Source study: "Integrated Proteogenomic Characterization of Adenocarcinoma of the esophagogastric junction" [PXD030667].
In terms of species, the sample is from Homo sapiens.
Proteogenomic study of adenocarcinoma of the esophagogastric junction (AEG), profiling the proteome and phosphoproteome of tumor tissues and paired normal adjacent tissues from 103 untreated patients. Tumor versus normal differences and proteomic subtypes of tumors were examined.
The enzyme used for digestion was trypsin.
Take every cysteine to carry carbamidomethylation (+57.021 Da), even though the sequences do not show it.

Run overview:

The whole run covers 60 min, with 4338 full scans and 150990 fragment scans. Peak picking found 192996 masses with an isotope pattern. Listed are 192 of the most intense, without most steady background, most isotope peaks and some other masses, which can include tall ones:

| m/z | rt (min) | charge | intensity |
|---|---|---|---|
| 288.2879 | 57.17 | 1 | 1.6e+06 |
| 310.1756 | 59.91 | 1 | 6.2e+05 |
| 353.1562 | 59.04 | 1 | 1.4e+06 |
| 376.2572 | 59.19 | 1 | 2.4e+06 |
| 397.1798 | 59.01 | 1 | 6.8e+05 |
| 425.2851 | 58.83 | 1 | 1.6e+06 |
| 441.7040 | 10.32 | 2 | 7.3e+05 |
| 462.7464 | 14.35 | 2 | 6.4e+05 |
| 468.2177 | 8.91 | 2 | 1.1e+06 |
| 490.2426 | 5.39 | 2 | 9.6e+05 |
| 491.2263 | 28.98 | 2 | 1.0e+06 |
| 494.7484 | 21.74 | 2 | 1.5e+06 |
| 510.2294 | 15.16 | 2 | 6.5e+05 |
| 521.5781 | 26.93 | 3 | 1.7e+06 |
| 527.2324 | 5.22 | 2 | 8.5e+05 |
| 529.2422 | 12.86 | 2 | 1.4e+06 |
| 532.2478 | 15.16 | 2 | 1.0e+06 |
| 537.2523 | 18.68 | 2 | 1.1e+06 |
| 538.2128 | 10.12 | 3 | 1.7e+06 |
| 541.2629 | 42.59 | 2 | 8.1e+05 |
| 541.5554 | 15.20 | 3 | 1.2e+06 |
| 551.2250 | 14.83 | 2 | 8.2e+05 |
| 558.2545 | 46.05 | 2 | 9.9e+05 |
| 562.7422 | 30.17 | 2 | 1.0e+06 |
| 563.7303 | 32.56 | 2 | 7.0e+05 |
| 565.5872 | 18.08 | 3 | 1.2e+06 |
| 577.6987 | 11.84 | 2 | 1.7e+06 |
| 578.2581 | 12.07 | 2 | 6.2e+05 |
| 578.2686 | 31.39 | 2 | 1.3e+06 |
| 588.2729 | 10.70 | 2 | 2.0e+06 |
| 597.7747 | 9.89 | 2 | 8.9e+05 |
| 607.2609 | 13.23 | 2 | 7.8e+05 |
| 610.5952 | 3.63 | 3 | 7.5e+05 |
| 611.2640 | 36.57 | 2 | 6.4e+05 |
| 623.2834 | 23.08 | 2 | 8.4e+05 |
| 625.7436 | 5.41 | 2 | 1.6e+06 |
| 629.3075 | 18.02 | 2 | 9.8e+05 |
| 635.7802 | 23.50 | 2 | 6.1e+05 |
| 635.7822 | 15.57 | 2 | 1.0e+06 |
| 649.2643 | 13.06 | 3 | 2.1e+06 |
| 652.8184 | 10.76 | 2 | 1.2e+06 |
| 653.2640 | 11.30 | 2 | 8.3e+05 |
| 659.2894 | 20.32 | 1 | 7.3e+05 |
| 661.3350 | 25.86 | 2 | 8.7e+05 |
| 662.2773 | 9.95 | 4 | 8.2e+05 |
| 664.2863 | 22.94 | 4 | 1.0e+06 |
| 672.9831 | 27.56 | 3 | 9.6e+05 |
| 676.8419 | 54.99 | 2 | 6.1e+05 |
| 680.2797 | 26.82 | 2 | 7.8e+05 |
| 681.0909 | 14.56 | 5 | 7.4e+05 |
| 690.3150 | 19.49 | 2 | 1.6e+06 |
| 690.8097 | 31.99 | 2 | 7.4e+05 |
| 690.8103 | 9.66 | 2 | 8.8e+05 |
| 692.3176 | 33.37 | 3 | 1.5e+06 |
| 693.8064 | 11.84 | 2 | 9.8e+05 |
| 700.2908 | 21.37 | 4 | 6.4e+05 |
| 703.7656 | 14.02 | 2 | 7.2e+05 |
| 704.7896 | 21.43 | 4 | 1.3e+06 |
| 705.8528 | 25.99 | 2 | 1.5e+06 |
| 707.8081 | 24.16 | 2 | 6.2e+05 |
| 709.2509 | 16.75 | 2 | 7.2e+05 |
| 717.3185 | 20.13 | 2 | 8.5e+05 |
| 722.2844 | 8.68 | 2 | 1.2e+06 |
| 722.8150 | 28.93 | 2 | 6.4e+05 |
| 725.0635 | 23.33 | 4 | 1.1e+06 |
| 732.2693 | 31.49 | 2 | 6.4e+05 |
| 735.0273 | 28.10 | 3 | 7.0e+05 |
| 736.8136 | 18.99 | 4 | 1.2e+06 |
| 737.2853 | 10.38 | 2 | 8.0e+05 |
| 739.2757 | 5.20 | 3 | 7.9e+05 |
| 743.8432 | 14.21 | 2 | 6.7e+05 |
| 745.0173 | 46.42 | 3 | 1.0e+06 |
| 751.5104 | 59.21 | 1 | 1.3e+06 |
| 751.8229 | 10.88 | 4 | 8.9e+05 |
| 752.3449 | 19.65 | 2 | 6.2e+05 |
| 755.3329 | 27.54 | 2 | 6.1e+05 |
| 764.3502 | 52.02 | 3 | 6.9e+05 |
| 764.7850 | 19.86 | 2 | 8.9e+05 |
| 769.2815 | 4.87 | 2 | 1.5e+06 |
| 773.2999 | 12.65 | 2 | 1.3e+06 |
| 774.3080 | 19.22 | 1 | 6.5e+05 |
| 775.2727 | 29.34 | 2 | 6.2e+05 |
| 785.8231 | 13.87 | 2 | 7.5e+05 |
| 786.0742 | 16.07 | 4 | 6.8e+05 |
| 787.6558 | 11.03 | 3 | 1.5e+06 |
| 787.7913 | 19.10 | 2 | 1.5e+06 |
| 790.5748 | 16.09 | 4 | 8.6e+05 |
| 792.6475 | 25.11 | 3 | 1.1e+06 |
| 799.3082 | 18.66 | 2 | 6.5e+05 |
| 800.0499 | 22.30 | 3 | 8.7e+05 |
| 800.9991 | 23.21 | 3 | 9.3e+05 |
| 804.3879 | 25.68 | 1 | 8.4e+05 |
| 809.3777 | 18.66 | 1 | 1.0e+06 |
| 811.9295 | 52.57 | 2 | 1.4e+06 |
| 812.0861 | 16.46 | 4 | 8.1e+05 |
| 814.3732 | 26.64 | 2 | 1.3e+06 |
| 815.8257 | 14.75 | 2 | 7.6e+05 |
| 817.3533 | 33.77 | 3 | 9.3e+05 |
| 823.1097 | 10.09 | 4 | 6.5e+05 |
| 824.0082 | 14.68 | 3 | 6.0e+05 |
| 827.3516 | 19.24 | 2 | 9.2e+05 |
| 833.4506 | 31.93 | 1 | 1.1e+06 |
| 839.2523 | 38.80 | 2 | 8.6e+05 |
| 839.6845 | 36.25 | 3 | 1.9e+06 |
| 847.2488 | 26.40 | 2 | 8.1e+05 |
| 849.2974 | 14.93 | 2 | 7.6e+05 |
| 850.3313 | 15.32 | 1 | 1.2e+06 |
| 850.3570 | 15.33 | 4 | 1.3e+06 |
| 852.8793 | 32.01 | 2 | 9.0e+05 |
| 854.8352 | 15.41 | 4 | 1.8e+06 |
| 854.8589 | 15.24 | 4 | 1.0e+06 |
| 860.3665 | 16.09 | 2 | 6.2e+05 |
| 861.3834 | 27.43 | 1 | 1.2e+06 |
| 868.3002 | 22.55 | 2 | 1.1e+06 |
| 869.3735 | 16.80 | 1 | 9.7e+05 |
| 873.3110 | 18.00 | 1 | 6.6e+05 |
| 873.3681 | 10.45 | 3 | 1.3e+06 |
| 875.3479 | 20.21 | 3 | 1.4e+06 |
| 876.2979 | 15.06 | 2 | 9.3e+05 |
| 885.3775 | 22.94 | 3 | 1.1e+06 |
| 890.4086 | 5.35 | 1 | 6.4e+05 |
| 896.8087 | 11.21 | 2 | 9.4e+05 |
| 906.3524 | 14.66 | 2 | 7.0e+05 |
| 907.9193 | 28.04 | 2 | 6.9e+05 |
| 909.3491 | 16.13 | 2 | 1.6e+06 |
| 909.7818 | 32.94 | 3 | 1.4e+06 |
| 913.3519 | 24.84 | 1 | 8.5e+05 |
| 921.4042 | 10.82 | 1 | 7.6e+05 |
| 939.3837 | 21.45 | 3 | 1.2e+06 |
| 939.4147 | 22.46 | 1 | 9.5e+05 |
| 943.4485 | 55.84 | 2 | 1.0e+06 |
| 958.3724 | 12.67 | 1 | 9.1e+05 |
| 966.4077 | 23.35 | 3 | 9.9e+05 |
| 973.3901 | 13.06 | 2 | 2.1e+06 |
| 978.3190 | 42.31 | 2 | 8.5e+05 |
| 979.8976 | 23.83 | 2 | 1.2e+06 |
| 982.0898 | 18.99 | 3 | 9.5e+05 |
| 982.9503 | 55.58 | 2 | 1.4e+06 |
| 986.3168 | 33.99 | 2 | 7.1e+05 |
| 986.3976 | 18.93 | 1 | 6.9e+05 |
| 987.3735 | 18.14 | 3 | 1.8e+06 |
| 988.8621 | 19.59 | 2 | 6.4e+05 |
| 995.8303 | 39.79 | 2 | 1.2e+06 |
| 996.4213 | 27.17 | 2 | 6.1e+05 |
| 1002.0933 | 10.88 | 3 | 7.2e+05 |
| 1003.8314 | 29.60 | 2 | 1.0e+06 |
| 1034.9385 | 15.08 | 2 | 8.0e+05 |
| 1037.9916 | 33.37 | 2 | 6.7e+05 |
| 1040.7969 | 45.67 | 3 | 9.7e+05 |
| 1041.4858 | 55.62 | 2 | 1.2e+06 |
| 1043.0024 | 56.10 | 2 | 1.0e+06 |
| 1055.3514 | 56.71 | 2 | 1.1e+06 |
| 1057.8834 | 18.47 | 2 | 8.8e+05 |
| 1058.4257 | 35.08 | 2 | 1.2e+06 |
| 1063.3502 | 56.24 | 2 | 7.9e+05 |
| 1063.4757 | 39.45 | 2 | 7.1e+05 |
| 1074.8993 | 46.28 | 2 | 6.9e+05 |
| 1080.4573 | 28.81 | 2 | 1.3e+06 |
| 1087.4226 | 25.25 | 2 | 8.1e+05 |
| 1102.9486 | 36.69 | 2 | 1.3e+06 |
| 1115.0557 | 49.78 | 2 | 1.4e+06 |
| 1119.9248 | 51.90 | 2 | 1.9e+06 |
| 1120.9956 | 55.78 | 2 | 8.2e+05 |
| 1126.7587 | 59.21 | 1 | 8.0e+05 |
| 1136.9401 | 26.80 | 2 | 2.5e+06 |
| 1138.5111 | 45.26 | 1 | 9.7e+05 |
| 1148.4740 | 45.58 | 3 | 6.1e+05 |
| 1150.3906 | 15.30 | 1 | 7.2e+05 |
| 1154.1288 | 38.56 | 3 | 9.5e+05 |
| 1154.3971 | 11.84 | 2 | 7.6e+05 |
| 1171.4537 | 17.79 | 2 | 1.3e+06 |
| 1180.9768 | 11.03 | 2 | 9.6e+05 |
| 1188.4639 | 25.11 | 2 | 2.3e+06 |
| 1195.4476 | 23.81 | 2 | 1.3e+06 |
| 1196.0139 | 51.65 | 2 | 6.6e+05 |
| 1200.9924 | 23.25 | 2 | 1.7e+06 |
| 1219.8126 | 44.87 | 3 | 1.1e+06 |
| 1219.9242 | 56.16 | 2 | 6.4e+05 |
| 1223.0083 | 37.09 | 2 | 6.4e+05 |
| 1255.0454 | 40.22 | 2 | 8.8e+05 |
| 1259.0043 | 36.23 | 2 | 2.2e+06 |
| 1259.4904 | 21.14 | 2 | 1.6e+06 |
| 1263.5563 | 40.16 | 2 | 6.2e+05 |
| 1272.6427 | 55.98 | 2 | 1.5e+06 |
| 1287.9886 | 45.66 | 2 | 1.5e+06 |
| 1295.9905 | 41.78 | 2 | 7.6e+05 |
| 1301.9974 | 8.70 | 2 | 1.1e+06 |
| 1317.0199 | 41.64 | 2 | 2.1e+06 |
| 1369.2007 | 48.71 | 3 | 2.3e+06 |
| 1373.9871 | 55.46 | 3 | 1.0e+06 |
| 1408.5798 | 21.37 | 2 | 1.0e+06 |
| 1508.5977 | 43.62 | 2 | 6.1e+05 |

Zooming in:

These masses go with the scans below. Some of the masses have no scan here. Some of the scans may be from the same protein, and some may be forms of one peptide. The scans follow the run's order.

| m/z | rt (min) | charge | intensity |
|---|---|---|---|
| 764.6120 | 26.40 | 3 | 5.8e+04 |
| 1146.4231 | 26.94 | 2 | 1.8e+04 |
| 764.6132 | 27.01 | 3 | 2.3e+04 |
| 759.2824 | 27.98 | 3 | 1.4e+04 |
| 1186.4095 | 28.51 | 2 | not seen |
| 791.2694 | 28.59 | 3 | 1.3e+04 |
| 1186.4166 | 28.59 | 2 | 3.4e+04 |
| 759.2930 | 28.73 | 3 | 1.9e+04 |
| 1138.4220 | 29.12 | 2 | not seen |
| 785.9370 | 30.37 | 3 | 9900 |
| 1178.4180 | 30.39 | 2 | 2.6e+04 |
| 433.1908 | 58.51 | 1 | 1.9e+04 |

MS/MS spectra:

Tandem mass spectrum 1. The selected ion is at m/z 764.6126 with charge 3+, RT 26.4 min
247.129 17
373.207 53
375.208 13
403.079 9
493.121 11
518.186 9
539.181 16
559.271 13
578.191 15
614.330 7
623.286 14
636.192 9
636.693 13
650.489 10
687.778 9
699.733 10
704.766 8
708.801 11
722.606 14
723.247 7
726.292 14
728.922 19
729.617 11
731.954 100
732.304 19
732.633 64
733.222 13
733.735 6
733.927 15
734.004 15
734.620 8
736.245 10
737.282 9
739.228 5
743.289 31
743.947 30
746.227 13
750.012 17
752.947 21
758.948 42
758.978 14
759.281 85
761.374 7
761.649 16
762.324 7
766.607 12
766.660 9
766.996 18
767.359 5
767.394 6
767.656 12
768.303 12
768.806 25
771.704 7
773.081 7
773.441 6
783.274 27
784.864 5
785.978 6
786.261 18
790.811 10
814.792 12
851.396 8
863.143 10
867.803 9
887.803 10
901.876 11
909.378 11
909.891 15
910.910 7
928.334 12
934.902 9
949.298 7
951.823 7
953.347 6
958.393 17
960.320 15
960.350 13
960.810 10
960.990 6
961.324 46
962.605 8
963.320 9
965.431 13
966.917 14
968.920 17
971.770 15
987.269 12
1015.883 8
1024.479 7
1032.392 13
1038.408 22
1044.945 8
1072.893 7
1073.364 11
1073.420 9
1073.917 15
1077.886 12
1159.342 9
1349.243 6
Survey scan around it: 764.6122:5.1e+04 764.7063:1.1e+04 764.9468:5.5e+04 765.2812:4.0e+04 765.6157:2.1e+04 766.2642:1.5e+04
Annotation: 373.21 y3, 559.27 y5, 623.29 y11^2, 1072.89 y18^2, 493.12 b4, 636.19 b10^2, 960.32 b16^2, 1073.36 b18^2, 731.95 p-H3PO4^3, 758.95 p-NH3^3, 636.69 b10^2+i, 759.28 p-NH3^3+i
Call: M(ox)DDDSY(ph)SHHSGLEYADPEK
Certainty: speculative, 30%
Could also be: M(ox)DDDS(ph)YSHHSGLEYADPEK (speculative, 25%); M(ox)DDDSYS(ph)HHSGLEYADPEK (speculative, 20%); M(ox)DDDSYSHHS(ph)GLEYADPEK (speculative, 5%)
Positional isomers that this scan does not fully resolve.
Source protein: Caveolin-2 (CAV2, P51636), if the peptide is right

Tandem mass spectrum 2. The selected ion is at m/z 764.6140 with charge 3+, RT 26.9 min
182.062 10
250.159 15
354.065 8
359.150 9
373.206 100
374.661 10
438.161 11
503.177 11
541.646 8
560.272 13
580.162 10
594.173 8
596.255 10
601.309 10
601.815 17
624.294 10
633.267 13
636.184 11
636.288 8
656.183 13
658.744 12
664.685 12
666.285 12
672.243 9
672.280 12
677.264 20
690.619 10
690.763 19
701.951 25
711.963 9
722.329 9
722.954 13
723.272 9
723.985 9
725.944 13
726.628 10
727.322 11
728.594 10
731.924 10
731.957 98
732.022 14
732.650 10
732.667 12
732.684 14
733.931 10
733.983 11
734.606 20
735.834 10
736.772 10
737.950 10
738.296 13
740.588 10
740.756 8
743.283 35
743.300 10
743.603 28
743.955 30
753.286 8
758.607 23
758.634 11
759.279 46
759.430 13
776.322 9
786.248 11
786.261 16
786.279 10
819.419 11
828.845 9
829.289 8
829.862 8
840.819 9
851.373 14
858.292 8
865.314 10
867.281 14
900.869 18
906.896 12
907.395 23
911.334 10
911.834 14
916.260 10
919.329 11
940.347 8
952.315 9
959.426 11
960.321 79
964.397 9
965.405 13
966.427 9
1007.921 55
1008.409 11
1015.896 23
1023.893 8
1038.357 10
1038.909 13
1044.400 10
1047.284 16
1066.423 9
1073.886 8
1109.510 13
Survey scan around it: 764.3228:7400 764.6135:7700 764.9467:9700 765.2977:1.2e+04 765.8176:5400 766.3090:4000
Annotation: 373.21 y3, 722.33 y6, 851.37 y7, 677.26 y17^3, 580.16 b5, 636.18 b10^2, 664.69 b11^2, 867.28 b14^2, 960.32 b16^2, 672.24 b12-H3PO4^2, 736.77 b13-H3PO4^2, 858.29 b14-H2O^2, 911.33 b16-H3PO4^2, 731.96 p-H3PO4^3, 743.28 p-CH4SO^3, 758.61 p-H2O^3, 911.83 b16-H3PO4^2+i
Call: M(ox)DDDSYSHHS(ph)GLEYADPEK
Certainty: tentative, 40%
Could also be: M(ox)DDDSYS(ph)HHSGLEYADPEK (speculative, 25%); M(ox)DDDS(ph)YSHHSGLEYADPEK (speculative, 15%); M(ox)DDDSY(ph)SHHSGLEYADPEK (speculative, 10%)
Positional isomers that this scan does not fully resolve.
Source protein: Caveolin-2 (CAV2, P51636)

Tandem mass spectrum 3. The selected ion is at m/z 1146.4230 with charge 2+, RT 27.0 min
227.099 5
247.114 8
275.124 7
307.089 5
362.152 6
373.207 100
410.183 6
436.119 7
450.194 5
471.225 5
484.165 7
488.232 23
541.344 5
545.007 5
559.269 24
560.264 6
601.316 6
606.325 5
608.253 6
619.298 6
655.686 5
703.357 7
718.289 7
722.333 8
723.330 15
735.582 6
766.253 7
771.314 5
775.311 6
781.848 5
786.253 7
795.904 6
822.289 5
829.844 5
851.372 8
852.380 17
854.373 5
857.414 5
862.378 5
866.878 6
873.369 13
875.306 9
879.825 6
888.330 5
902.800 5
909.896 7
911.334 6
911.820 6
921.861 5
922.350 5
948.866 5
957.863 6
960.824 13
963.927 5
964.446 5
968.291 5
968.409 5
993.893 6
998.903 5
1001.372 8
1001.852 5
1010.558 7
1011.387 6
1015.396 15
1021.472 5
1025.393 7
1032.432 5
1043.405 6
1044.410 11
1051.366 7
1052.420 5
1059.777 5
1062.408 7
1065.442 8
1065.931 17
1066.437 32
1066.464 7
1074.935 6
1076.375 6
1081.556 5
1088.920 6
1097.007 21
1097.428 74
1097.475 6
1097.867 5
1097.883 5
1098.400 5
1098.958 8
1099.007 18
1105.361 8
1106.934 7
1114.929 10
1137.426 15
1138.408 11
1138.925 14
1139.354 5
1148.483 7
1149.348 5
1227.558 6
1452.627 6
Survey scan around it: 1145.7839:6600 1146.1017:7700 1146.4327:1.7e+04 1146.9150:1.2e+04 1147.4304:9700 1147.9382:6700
Annotation: 373.21 y3, 488.23 y4, 559.27 y5, 722.33 y6, 851.37 y7, 964.45 y8, 1021.47 y9, 775.31 y13^2, 957.86 y16^2, 1015.40 y17^2, 902.80 b15^2, 1227.56 y11-H3PO4, 948.87 y16-H2O^2, 766.25 b7-CH4SO, 655.69 b11-H2O^2, 911.33 b16-H3PO4^2, 1097.43 p-H3PO4^2, 1137.43 p-H2O^2, 362.15 SHH internal
Call: M(ox)DDDSYSHHS(ph)GLEYADPEK
Certainty: fair, 75%
Could also be: M(ox)DDDSYS(ph)HHSGLEYADPEK (speculative, 15%)
Positional isomers that this scan does not fully resolve.
Source protein: Caveolin-2 (CAV2, P51636)

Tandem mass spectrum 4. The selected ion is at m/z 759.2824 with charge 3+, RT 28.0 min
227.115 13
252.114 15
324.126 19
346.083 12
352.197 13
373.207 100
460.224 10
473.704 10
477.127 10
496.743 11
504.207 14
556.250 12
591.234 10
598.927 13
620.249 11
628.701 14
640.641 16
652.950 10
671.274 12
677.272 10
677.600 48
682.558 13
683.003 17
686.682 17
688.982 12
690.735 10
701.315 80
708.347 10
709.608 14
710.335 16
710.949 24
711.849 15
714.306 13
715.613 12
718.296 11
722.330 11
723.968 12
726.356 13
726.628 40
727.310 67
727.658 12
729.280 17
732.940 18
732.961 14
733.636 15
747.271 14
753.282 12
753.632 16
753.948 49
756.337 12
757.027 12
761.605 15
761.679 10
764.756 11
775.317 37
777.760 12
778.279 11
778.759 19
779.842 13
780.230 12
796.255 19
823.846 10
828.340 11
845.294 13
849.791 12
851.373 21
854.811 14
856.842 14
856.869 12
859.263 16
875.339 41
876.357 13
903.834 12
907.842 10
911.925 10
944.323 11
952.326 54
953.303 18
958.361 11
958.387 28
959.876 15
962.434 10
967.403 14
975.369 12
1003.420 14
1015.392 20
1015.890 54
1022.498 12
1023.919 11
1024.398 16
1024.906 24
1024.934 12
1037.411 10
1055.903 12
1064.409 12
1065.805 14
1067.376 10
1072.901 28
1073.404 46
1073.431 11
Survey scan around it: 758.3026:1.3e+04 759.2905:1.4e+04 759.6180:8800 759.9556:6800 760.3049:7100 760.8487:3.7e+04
Annotation: 373.21 y3, 722.33 y6, 851.37 y7, 775.32 y13^2, 856.84 y14^2, 1015.39 y17^2, 1072.90 y18^2, 477.13 b4, 777.76 b13^2, 952.33 b16^2, 1023.92 y18-H3PO4^2, 726.63 p-H3PO4^3, 753.28 p-H2O^3, 1073.40 y18^2+i
Call: MDDDSYSHHS(ph)GLEYADPEK
Certainty: fair, 70%
Could also be: MDDDSYS(ph)HHSGLEYADPEK (speculative, 10%); MDDDSY(ph)SHHSGLEYADPEK (speculative, 5%)
Positional isomers that this scan does not fully resolve.
Source protein: Caveolin-2 (CAV2, P51636)

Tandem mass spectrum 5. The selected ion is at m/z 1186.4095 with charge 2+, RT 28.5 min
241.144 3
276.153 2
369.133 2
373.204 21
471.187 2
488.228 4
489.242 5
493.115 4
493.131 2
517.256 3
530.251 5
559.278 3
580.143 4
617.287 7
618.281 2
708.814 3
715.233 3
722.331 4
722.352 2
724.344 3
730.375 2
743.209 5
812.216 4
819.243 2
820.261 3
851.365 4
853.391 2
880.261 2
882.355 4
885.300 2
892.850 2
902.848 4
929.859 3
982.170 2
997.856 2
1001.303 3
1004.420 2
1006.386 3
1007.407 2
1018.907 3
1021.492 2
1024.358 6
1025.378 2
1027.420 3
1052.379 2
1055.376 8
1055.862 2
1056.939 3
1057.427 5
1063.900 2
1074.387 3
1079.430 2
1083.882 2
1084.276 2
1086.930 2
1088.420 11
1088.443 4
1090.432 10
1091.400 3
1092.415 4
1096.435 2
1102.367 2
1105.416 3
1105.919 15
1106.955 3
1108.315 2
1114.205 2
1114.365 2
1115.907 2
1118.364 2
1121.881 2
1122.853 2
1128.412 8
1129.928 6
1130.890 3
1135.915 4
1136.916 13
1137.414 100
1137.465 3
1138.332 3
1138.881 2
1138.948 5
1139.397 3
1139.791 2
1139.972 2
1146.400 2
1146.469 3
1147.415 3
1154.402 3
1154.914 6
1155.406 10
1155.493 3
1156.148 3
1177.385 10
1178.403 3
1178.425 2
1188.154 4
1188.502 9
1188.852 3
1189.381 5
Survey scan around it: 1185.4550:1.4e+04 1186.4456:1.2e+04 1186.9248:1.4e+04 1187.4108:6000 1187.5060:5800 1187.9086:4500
Annotation: 276.15 y2, 373.20 y3, 488.23 y4, 559.28 y5, 722.33 y6, 851.37 y7, 1021.49 y9, 1188.50 y10, 997.86 y16^2, 1055.38 y17^2, 493.13 b4, 580.14 b5, 743.21 b6, 1006.39 y17-H3PO4^2, 1063.90 y18-H3PO4^2, 1137.41 p-H3PO4^2, 1154.40 p-CH4SO^2, 1177.39 p-H2O^2
Call: M(ox)DDDSYS(ph)HHS(ph)GLEYADPEK
Certainty: fair, 75%
Could also be: M(ox)DDDSY(ph)SHHS(ph)GLEYADPEK (speculative, 10%)
Positional isomers that this scan does not fully resolve.
Source protein: Caveolin-2 (CAV2, P51636)

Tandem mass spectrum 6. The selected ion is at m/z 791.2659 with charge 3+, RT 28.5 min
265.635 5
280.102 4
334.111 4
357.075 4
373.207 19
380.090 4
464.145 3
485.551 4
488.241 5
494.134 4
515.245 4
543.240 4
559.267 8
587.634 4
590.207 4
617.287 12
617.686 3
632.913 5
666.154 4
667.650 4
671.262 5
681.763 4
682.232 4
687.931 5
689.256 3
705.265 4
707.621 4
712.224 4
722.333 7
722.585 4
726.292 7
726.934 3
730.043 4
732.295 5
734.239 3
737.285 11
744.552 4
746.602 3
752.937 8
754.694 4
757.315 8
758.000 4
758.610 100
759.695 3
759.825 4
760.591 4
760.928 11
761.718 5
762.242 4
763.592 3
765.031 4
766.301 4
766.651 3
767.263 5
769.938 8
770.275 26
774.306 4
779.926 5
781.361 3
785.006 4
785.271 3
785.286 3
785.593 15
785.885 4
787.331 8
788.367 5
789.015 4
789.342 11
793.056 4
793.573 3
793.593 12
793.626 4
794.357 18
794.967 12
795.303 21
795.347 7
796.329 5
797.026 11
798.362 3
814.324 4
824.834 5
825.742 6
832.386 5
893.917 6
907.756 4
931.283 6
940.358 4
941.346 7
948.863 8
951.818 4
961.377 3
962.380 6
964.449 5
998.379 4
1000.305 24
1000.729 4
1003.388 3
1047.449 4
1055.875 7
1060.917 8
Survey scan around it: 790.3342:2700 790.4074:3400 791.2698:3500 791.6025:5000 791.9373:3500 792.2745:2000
Annotation: 373.21 y3, 488.24 y4, 559.27 y5, 722.33 y6, 964.45 y8, 940.36 y15^2, 825.74 b13^2, 1000.31 b16^2, 766.30 y13-H3PO4^2, 948.86 y16-H3PO4^2, 712.22 b12-H3PO4^2, 758.61 p-H3PO4^3, 769.94 p-CH4SO^3, 785.27 p-H2O^3, 785.59 p-NH3^3
Call: M(ox)DDDSYS(ph)HHS(ph)GLEYADPEK
Certainty: tentative, 50%
Could also be: M(ox)DDDS(ph)YSHHS(ph)GLEYADPEK (speculative, 20%); M(ox)DDDSY(ph)SHHS(ph)GLEYADPEK (speculative, 15%); M(ox)DDDS(ph)YS(ph)HHSGLEYADPEK (speculative, 5%)
Positional isomers that this scan does not fully resolve.
Source protein: Caveolin-2 (CAV2, P51636)

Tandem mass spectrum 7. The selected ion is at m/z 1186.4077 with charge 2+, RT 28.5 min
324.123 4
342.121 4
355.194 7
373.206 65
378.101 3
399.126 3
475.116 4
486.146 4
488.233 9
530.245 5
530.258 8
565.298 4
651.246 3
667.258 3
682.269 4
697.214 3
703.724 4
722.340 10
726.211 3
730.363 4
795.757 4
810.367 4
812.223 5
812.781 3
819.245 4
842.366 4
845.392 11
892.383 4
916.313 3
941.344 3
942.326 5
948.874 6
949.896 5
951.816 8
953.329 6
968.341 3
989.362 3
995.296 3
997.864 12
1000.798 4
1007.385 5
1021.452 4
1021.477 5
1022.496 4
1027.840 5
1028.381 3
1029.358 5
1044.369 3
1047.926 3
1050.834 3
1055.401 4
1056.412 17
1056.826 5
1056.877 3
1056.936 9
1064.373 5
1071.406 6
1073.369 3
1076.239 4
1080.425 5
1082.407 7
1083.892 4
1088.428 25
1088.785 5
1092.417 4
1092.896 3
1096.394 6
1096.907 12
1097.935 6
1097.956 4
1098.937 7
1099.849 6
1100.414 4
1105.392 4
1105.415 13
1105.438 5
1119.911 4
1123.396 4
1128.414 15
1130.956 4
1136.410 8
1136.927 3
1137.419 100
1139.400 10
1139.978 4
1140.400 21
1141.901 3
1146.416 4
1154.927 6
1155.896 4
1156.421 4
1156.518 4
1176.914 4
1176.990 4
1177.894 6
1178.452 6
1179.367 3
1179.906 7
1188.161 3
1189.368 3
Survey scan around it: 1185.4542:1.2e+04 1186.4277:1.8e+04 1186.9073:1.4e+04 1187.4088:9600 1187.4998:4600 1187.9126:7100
Annotation: 373.21 y3, 488.23 y4, 722.34 y6, 1021.48 y9, 997.86 y16^2, 378.10 b3, 355.19 y3-H2O, 948.87 y16-H3PO4^2, 989.36 y16-NH3^2, 475.12 b4-H2O, 1064.37 b18-H3PO4^2, 1137.42 p-H3PO4^2, 1177.89 p-NH3^2
Call: M(ox)DDDS(ph)YSHHS(ph)GLEYADPEK
Certainty: speculative, 35%
Could also be: M(ox)DDDSYS(ph)HHS(ph)GLEYADPEK (speculative, 25%); M(ox)DDDSY(ph)SHHS(ph)GLEYADPEK (speculative, 10%); M(ox)DDDS(ph)YS(ph)HHSGLEYADPEK (speculative, 10%)
Positional isomers that this scan does not fully resolve.
Source protein: Caveolin-2 (CAV2, P51636), if the peptide is right

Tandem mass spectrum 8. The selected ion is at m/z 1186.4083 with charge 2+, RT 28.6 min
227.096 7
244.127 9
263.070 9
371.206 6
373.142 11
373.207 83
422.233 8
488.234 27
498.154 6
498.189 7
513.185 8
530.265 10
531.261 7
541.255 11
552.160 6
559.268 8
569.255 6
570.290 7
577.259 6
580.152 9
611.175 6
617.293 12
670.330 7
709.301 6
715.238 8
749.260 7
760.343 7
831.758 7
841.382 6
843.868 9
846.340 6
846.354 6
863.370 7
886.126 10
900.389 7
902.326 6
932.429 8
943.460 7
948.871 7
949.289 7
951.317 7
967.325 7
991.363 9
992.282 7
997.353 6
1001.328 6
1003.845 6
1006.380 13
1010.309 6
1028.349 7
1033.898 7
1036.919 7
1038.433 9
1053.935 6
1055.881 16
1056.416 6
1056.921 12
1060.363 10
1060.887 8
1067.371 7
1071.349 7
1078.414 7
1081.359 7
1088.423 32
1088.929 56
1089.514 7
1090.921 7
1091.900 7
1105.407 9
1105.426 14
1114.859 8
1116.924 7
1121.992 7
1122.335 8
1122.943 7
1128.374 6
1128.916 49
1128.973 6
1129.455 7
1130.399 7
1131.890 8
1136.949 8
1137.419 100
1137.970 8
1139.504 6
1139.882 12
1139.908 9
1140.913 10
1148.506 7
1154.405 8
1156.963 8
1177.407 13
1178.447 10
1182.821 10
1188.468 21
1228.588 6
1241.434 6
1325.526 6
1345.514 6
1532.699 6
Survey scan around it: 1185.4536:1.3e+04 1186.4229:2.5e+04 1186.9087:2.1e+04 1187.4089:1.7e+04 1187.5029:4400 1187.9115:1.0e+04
Annotation: 373.21 y3, 488.23 y4, 559.27 y5, 1188.47 y10, 1325.53 y11, 263.07 b2, 580.15 b5, 541.26 y5-H2O, 948.87 y16-H3PO4^2, 1006.38 y17-H3PO4^2, 949.29 b8-H3PO4, 951.32 b16-H3PO4^2, 552.16 a5, 1137.42 p-H3PO4^2, 1154.41 p-CH4SO^2, 1177.41 p-H2O^2
Call: M(ox)DDDSYS(ph)HHSGLEY(ph)ADPEK
Certainty: tentative, 60%
Could also be: M(ox)DDDSYS(ph)HHS(ph)GLEYADPEK (speculative, 25%)
Positional isomers that this scan does not fully resolve.
Source protein: Caveolin-2 (CAV2, P51636)

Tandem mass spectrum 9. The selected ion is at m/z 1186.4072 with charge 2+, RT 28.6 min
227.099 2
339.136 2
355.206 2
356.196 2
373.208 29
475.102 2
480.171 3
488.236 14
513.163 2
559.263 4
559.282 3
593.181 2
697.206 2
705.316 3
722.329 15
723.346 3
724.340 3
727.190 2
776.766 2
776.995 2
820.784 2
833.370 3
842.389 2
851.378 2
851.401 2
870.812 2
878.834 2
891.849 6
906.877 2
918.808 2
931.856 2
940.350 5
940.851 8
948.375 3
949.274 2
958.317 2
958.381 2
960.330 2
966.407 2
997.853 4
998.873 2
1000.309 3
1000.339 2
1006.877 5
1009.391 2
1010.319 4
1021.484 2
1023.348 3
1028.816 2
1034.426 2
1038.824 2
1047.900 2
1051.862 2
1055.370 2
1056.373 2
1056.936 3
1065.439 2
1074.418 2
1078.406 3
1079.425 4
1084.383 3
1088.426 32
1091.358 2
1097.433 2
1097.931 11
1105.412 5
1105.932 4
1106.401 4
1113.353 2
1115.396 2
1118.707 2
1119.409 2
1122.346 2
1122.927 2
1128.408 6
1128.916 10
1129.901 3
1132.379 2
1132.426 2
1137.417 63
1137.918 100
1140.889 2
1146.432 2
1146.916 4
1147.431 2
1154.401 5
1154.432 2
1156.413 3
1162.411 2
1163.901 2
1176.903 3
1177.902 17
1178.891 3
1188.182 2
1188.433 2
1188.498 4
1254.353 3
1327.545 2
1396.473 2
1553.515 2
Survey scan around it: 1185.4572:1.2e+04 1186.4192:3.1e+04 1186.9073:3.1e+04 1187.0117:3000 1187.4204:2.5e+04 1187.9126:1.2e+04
Annotation: 373.21 y3, 488.24 y4, 722.33 y6, 851.38 y7, 1021.48 y9, 940.35 y15^2, 997.85 y16^2, 1055.37 y17^2, 1000.31 b16^2, 1113.35 b18^2, 705.32 y6-NH3, 833.37 y7-H2O, 776.77 b13-H3PO4^2, 1137.42 p-H3PO4^2, 1154.40 p-CH4SO^2, 1177.90 p-NH3^2, 940.85 y15^2+i, 1137.92 p-H3PO4^2+i
Call: M(ox)DDDSY(ph)SHHS(ph)GLEYADPEK
Certainty: tentative, 40%
Could also be: M(ox)DDDS(ph)YSHHS(ph)GLEYADPEK (speculative, 25%); M(ox)DDDSYS(ph)HHS(ph)GLEYADPEK (speculative, 20%); M(ox)DDDSY(ph)S(ph)HHSGLEYADPEK (speculative, 5%)
Positional isomers that this scan does not fully resolve.
Source protein: Caveolin-2 (CAV2, P51636)

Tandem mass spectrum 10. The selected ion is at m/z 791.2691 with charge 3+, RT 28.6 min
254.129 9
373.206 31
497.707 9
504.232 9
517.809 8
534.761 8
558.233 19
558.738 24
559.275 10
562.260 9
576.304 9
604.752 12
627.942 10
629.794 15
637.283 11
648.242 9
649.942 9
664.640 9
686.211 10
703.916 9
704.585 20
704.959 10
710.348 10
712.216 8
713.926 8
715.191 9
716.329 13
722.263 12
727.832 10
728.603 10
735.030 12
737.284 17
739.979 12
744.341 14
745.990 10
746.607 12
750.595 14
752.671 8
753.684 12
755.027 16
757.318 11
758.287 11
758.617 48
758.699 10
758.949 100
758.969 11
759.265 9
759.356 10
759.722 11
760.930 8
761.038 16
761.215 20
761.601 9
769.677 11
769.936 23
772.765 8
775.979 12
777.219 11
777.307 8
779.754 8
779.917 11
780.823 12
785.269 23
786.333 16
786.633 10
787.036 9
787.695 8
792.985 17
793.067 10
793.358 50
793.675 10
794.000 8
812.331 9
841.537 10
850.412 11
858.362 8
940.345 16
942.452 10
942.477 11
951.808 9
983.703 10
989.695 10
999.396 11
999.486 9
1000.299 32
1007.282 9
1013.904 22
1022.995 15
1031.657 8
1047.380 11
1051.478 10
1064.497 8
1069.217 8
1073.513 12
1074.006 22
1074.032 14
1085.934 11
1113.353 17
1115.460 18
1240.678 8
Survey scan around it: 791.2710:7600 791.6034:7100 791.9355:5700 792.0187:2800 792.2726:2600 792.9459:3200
Annotation: 373.21 y3, 559.28 y5, 940.35 y15^2, 703.92 y17^3, 1000.30 b16^2, 1113.35 b18^2, 758.62 p-H3PO4^3, 769.94 p-CH4SO^3, 785.27 p-H2O^3, 758.95 p-H3PO4^3+i
Call: M(ox)DDDSYSHHS(ph)GLEY(ph)ADPEK
Certainty: speculative, 15%
Could also be: M(ox)DDDSY(ph)SHHSGLEY(ph)ADPEK (speculative, 15%); M(ox)DDDSYS(ph)HHS(ph)GLEYADPEK (speculative, 10%); M(ox)DDDS(ph)YSHHS(ph)GLEYADPEK (speculative, 5%)
Positional isomers that this scan does not fully resolve.
Source protein: Caveolin-2 (CAV2, P51636), if the peptide is right

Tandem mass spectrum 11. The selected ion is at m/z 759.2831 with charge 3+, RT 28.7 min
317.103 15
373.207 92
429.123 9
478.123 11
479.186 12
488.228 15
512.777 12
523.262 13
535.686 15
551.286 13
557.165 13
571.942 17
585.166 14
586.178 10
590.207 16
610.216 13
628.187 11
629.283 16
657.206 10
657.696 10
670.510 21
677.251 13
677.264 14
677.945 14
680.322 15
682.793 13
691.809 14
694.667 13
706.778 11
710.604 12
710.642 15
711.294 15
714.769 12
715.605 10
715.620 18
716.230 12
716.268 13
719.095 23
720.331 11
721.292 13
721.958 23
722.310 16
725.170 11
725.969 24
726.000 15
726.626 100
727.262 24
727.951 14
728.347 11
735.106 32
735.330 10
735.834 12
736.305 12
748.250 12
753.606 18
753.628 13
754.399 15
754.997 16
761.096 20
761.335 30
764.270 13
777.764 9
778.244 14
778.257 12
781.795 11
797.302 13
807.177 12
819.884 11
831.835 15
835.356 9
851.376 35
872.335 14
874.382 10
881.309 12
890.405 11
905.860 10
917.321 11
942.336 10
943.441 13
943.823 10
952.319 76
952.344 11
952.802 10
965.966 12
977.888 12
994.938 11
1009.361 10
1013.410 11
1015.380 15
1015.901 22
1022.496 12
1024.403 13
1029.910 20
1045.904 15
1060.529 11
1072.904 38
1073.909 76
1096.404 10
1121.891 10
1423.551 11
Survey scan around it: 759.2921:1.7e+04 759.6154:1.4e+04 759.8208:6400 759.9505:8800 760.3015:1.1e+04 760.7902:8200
Annotation: 373.21 y3, 488.23 y4, 851.38 y7, 691.81 y12^2, 735.33 y13^2, 1015.38 y17^2, 677.26 y17^3, 1072.90 y18^2, 715.61 y18^3, 807.18 b6, 628.19 b10^2, 777.76 b13^2, 952.32 b16^2, 726.63 p-H3PO4^3, 753.61 p-NH3^3, 735.83 y13^2+i
Call: MDDDSY(ph)SHHSGLEYADPEK
Certainty: good, 85%
Could also be: MDDDS(ph)YSHHSGLEYADPEK (speculative, 10%)
Positional isomers that this scan does not fully resolve.
Source protein: Caveolin-2 (CAV2, P51636)

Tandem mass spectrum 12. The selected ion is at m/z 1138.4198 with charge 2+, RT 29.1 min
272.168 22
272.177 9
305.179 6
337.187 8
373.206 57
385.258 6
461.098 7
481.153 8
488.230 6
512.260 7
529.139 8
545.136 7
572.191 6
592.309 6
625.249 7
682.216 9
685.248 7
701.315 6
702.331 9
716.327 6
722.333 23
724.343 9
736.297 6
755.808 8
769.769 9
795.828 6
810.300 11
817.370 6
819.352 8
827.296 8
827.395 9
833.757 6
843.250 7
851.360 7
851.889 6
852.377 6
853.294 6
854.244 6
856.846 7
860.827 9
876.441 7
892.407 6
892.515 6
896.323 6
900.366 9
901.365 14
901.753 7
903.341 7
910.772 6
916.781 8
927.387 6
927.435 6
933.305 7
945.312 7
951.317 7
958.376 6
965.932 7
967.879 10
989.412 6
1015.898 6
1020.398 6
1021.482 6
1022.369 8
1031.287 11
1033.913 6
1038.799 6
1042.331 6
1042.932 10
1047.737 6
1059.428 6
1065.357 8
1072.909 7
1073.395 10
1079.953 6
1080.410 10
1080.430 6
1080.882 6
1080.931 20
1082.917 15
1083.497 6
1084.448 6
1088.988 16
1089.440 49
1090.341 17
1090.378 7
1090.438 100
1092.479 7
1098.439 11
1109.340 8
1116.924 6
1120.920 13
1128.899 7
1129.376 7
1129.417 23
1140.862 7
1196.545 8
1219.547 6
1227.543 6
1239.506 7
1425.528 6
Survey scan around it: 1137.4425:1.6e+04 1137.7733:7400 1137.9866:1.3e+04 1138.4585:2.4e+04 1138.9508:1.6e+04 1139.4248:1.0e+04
The same neutral mass as scan 11, in a different charge state and at about the same time. A modification may sit on another residue here, which would move the fragments between the two sites. Shared peaks include scan 11's y3, y4 and y18^2.
Annotation: 373.21 y3, 488.23 y4, 722.33 y6, 1021.48 y9, 856.85 y14^2, 900.37 y15^2, 1072.91 y18^2, 951.32 b8, 1065.36 b18^2, 1227.54 y11-H3PO4, 933.31 b8-H2O, 810.30 b14-H3PO4^2, 903.34 b16-H3PO4^2, 1089.44 p-H3PO4^2, 1129.42 p-H2O^2, 481.15 DDSY internal
Call: MDDDSYSHHS(ph)GLEYADPEK
Certainty: fair, 75%
Could also be: MDDDSYS(ph)HHSGLEYADPEK (speculative, 20%)
Positional isomers that this scan does not fully resolve.
Source protein: Caveolin-2 (CAV2, P51636)

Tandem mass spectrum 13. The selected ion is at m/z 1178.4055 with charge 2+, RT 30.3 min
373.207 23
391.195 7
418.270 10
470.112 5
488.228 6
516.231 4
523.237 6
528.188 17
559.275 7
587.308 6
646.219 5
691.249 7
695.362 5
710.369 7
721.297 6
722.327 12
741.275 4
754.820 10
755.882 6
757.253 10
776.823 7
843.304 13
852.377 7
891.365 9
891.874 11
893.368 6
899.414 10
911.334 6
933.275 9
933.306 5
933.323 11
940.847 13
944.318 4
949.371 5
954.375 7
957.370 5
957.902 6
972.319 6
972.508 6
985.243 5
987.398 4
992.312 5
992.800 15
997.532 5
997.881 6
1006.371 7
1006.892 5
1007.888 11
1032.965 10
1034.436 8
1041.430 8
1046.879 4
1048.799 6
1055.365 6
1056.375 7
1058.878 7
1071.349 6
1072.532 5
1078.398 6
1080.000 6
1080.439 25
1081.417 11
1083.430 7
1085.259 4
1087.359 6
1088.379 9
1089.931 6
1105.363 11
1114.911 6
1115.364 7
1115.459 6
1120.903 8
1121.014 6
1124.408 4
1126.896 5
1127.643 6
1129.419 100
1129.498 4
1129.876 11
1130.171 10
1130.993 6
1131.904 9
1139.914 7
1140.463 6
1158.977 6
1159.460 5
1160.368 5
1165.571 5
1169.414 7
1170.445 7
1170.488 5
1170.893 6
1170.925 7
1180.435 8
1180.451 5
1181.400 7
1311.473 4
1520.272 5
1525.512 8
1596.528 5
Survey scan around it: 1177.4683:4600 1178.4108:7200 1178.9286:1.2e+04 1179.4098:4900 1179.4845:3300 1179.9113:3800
Annotation: 373.21 y3, 488.23 y4, 559.28 y5, 722.33 y6, 997.88 y16^2, 1055.37 y17^2, 992.31 b16^2, 1105.36 b18^2, 1170.49 y10-H2O, 891.37 y15-H3PO4^2, 1006.37 y17-H3PO4^2, 1046.88 y17-NH3^2, 933.31 b8-H3PO4, 1056.38 b18-H3PO4^2, 1129.42 p-H3PO4^2, 1169.41 p-H2O^2, 891.87 y15-H3PO4^2+i
Call: MDDDSYS(ph)HHS(ph)GLEYADPEK
Certainty: tentative, 50%
Could also be: MDDDSYSHHS(ph)GLEY(ph)ADPEK (speculative, 25%); MDDDS(ph)YSHHS(ph)GLEYADPEK (speculative, 15%)
Positional isomers that this scan does not fully resolve.
Source protein: Caveolin-2 (CAV2, P51636)

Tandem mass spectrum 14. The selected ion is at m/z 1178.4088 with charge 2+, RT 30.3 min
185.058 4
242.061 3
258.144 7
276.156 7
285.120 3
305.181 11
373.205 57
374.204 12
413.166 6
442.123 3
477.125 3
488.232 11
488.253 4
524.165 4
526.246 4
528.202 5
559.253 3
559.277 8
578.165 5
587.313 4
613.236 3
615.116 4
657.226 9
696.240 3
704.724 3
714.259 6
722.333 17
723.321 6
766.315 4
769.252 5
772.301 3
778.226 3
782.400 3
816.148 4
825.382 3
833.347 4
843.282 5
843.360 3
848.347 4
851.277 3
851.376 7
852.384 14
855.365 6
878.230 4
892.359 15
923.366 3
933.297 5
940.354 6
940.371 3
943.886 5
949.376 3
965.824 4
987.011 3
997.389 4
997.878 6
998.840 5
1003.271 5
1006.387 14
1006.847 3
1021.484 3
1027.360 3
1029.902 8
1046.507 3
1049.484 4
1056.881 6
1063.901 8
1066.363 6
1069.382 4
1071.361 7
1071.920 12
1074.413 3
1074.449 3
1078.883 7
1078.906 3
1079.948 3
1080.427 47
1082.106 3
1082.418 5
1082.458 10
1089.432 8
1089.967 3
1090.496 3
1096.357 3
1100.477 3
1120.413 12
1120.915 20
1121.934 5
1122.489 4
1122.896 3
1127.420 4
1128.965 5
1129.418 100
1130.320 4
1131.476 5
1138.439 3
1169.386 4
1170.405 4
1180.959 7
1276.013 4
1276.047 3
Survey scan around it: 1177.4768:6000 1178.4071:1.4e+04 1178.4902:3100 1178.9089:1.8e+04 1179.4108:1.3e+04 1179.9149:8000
Relative to scan 11, the neutral mass is about 79.98 Da heavier. The peaks in common include that scan's y3, y4 and y7.
Annotation: 276.16 y2, 373.21 y3, 488.23 y4, 559.28 y5, 722.33 y6, 851.38 y7, 1021.48 y9, 940.35 y15^2, 997.88 y16^2, 477.13 b4, 258.14 y2-H2O, 1090.50 y10-H3PO4, 766.32 y13-H3PO4^2, 1006.39 y17-H3PO4^2, 1063.90 y18-H3PO4^2, 933.30 b8-H3PO4, 1096.36 b18-H2O^2, 1129.42 p-H3PO4^2, 1169.39 p-H2O^2, 413.17 ADPE internal, 442.12 S(ph)HH internal
Call: MDDDSYS(ph)HHS(ph)GLEYADPEK
Certainty: good, 85%
Could also be: MDDDS(ph)YSHHS(ph)GLEYADPEK (speculative, 10%)
Positional isomers that this scan does not fully resolve.
Source protein: Caveolin-2 (CAV2, P51636)

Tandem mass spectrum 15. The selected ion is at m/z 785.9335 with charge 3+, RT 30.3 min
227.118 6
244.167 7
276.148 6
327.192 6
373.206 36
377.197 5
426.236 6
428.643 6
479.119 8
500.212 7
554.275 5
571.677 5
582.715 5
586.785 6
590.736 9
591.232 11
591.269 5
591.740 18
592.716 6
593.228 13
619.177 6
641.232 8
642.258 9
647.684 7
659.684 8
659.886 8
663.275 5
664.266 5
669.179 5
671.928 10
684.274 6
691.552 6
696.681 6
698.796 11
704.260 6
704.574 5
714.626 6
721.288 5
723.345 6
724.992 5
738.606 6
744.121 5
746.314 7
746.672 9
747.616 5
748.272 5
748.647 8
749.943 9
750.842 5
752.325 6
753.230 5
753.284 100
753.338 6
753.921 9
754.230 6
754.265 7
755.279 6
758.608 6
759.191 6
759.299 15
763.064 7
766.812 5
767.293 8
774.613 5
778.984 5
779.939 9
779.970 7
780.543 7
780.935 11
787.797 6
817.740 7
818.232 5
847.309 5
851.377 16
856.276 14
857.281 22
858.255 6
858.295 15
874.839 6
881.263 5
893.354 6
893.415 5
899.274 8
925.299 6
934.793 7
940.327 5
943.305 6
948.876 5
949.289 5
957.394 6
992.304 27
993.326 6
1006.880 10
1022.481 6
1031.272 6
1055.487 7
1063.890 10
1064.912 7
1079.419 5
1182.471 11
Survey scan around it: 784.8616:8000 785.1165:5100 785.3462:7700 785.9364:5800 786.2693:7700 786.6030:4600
Annotation: 373.21 y3, 851.38 y7, 663.28 y11^2, 1031.27 b8, 696.68 b11^2, 753.23 b12^2, 817.74 b13^2, 899.27 b14^2, 934.79 b15^2, 992.30 b16^2, 948.88 y16-H3PO4^2, 1063.89 y18-H3PO4^2, 619.18 b10-H3PO4^2, 647.68 b11-H3PO4^2, 943.31 b16-H3PO4^2, 753.28 p-H3PO4^3, 779.94 p-H2O^3
Call: MDDDSYS(ph)HHS(ph)GLEYADPEK
Certainty: speculative, 30%
Could also be: MDDDSY(ph)SHHS(ph)GLEYADPEK (speculative, 30%); MDDDS(ph)YSHHS(ph)GLEYADPEK (speculative, 25%); MDDDS(ph)YS(ph)HHSGLEYADPEK (speculative, 5%)
Positional isomers that this scan does not fully resolve.
Source protein: Caveolin-2 (CAV2, P51636)

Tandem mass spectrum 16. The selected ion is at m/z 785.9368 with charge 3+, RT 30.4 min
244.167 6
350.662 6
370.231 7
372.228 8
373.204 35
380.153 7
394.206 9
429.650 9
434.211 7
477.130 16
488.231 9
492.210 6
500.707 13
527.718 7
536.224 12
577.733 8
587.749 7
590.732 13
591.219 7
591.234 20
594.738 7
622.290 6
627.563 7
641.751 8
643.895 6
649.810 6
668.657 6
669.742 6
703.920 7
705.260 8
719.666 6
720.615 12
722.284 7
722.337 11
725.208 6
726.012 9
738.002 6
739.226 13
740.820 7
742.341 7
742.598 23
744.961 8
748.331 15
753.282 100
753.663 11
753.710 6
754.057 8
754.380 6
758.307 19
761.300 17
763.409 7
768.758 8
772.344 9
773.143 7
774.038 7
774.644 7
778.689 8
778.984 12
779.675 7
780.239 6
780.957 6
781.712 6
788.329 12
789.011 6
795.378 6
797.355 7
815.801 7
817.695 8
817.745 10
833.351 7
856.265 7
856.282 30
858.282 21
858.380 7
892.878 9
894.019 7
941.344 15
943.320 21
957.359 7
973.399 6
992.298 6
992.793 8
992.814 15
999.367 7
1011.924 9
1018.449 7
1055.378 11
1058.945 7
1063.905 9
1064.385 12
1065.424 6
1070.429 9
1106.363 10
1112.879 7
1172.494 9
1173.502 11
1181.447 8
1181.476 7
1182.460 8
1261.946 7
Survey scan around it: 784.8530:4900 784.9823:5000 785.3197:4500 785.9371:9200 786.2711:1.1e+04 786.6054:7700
Annotation: 373.20 y3, 488.23 y4, 722.34 y6, 594.74 y10^2, 1055.38 y17^2, 1112.88 y18^2, 477.13 b4, 817.75 b13^2, 992.30 b16^2, 833.35 y7-H2O, 1063.91 y18-H3PO4^2, 768.76 b13-H3PO4^2, 943.32 b16-H3PO4^2, 753.28 p-H3PO4^3, 992.79 b16^2+i
Call: MDDDSYS(ph)HHS(ph)GLEYADPEK
Certainty: tentative, 40%
Could also be: MDDDS(ph)YSHHS(ph)GLEYADPEK (speculative, 20%); MDDDSY(ph)SHHS(ph)GLEYADPEK (speculative, 15%); MDDDS(ph)YS(ph)HHSGLEYADPEK (speculative, 5%)
Positional isomers that this scan does not fully resolve.
Source protein: Caveolin-2 (CAV2, P51636), if the peptide is right

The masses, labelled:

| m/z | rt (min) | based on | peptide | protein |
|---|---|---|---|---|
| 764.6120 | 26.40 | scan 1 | M(ox)DDDSY(ph)SHHSGLEYADPEK (only a guess) | CAV2, if the peptide is right |
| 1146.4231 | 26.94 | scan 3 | M(ox)DDDSYSHHS(ph)GLEYADPEK (site uncertain) | CAV2 |
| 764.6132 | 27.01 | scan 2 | M(ox)DDDSYSHHS(ph)GLEYADPEK (site uncertain) | CAV2 |
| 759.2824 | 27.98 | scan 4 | MDDDSYSHHS(ph)GLEYADPEK (site uncertain) | CAV2 |
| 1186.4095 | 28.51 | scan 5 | M(ox)DDDSYS(ph)HHS(ph)GLEYADPEK (site uncertain) | CAV2 |
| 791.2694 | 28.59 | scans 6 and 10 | M(ox)DDDSYS(ph)HHS(ph)GLEYADPEK (site uncertain) | CAV2 |
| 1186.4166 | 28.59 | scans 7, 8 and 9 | M(ox)DDDSYS(ph)HHSGLEY(ph)ADPEK (site uncertain) | CAV2 |
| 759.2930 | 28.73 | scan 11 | MDDDSY(ph)SHHSGLEYADPEK (site uncertain) | CAV2 |
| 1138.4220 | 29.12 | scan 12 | MDDDSYSHHS(ph)GLEYADPEK (site uncertain) | CAV2 |
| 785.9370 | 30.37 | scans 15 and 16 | MDDDSYS(ph)HHS(ph)GLEYADPEK (only a guess) | CAV2, if the peptide is right |
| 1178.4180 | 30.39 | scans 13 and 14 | MDDDSYS(ph)HHS(ph)GLEYADPEK (site uncertain) | CAV2 |
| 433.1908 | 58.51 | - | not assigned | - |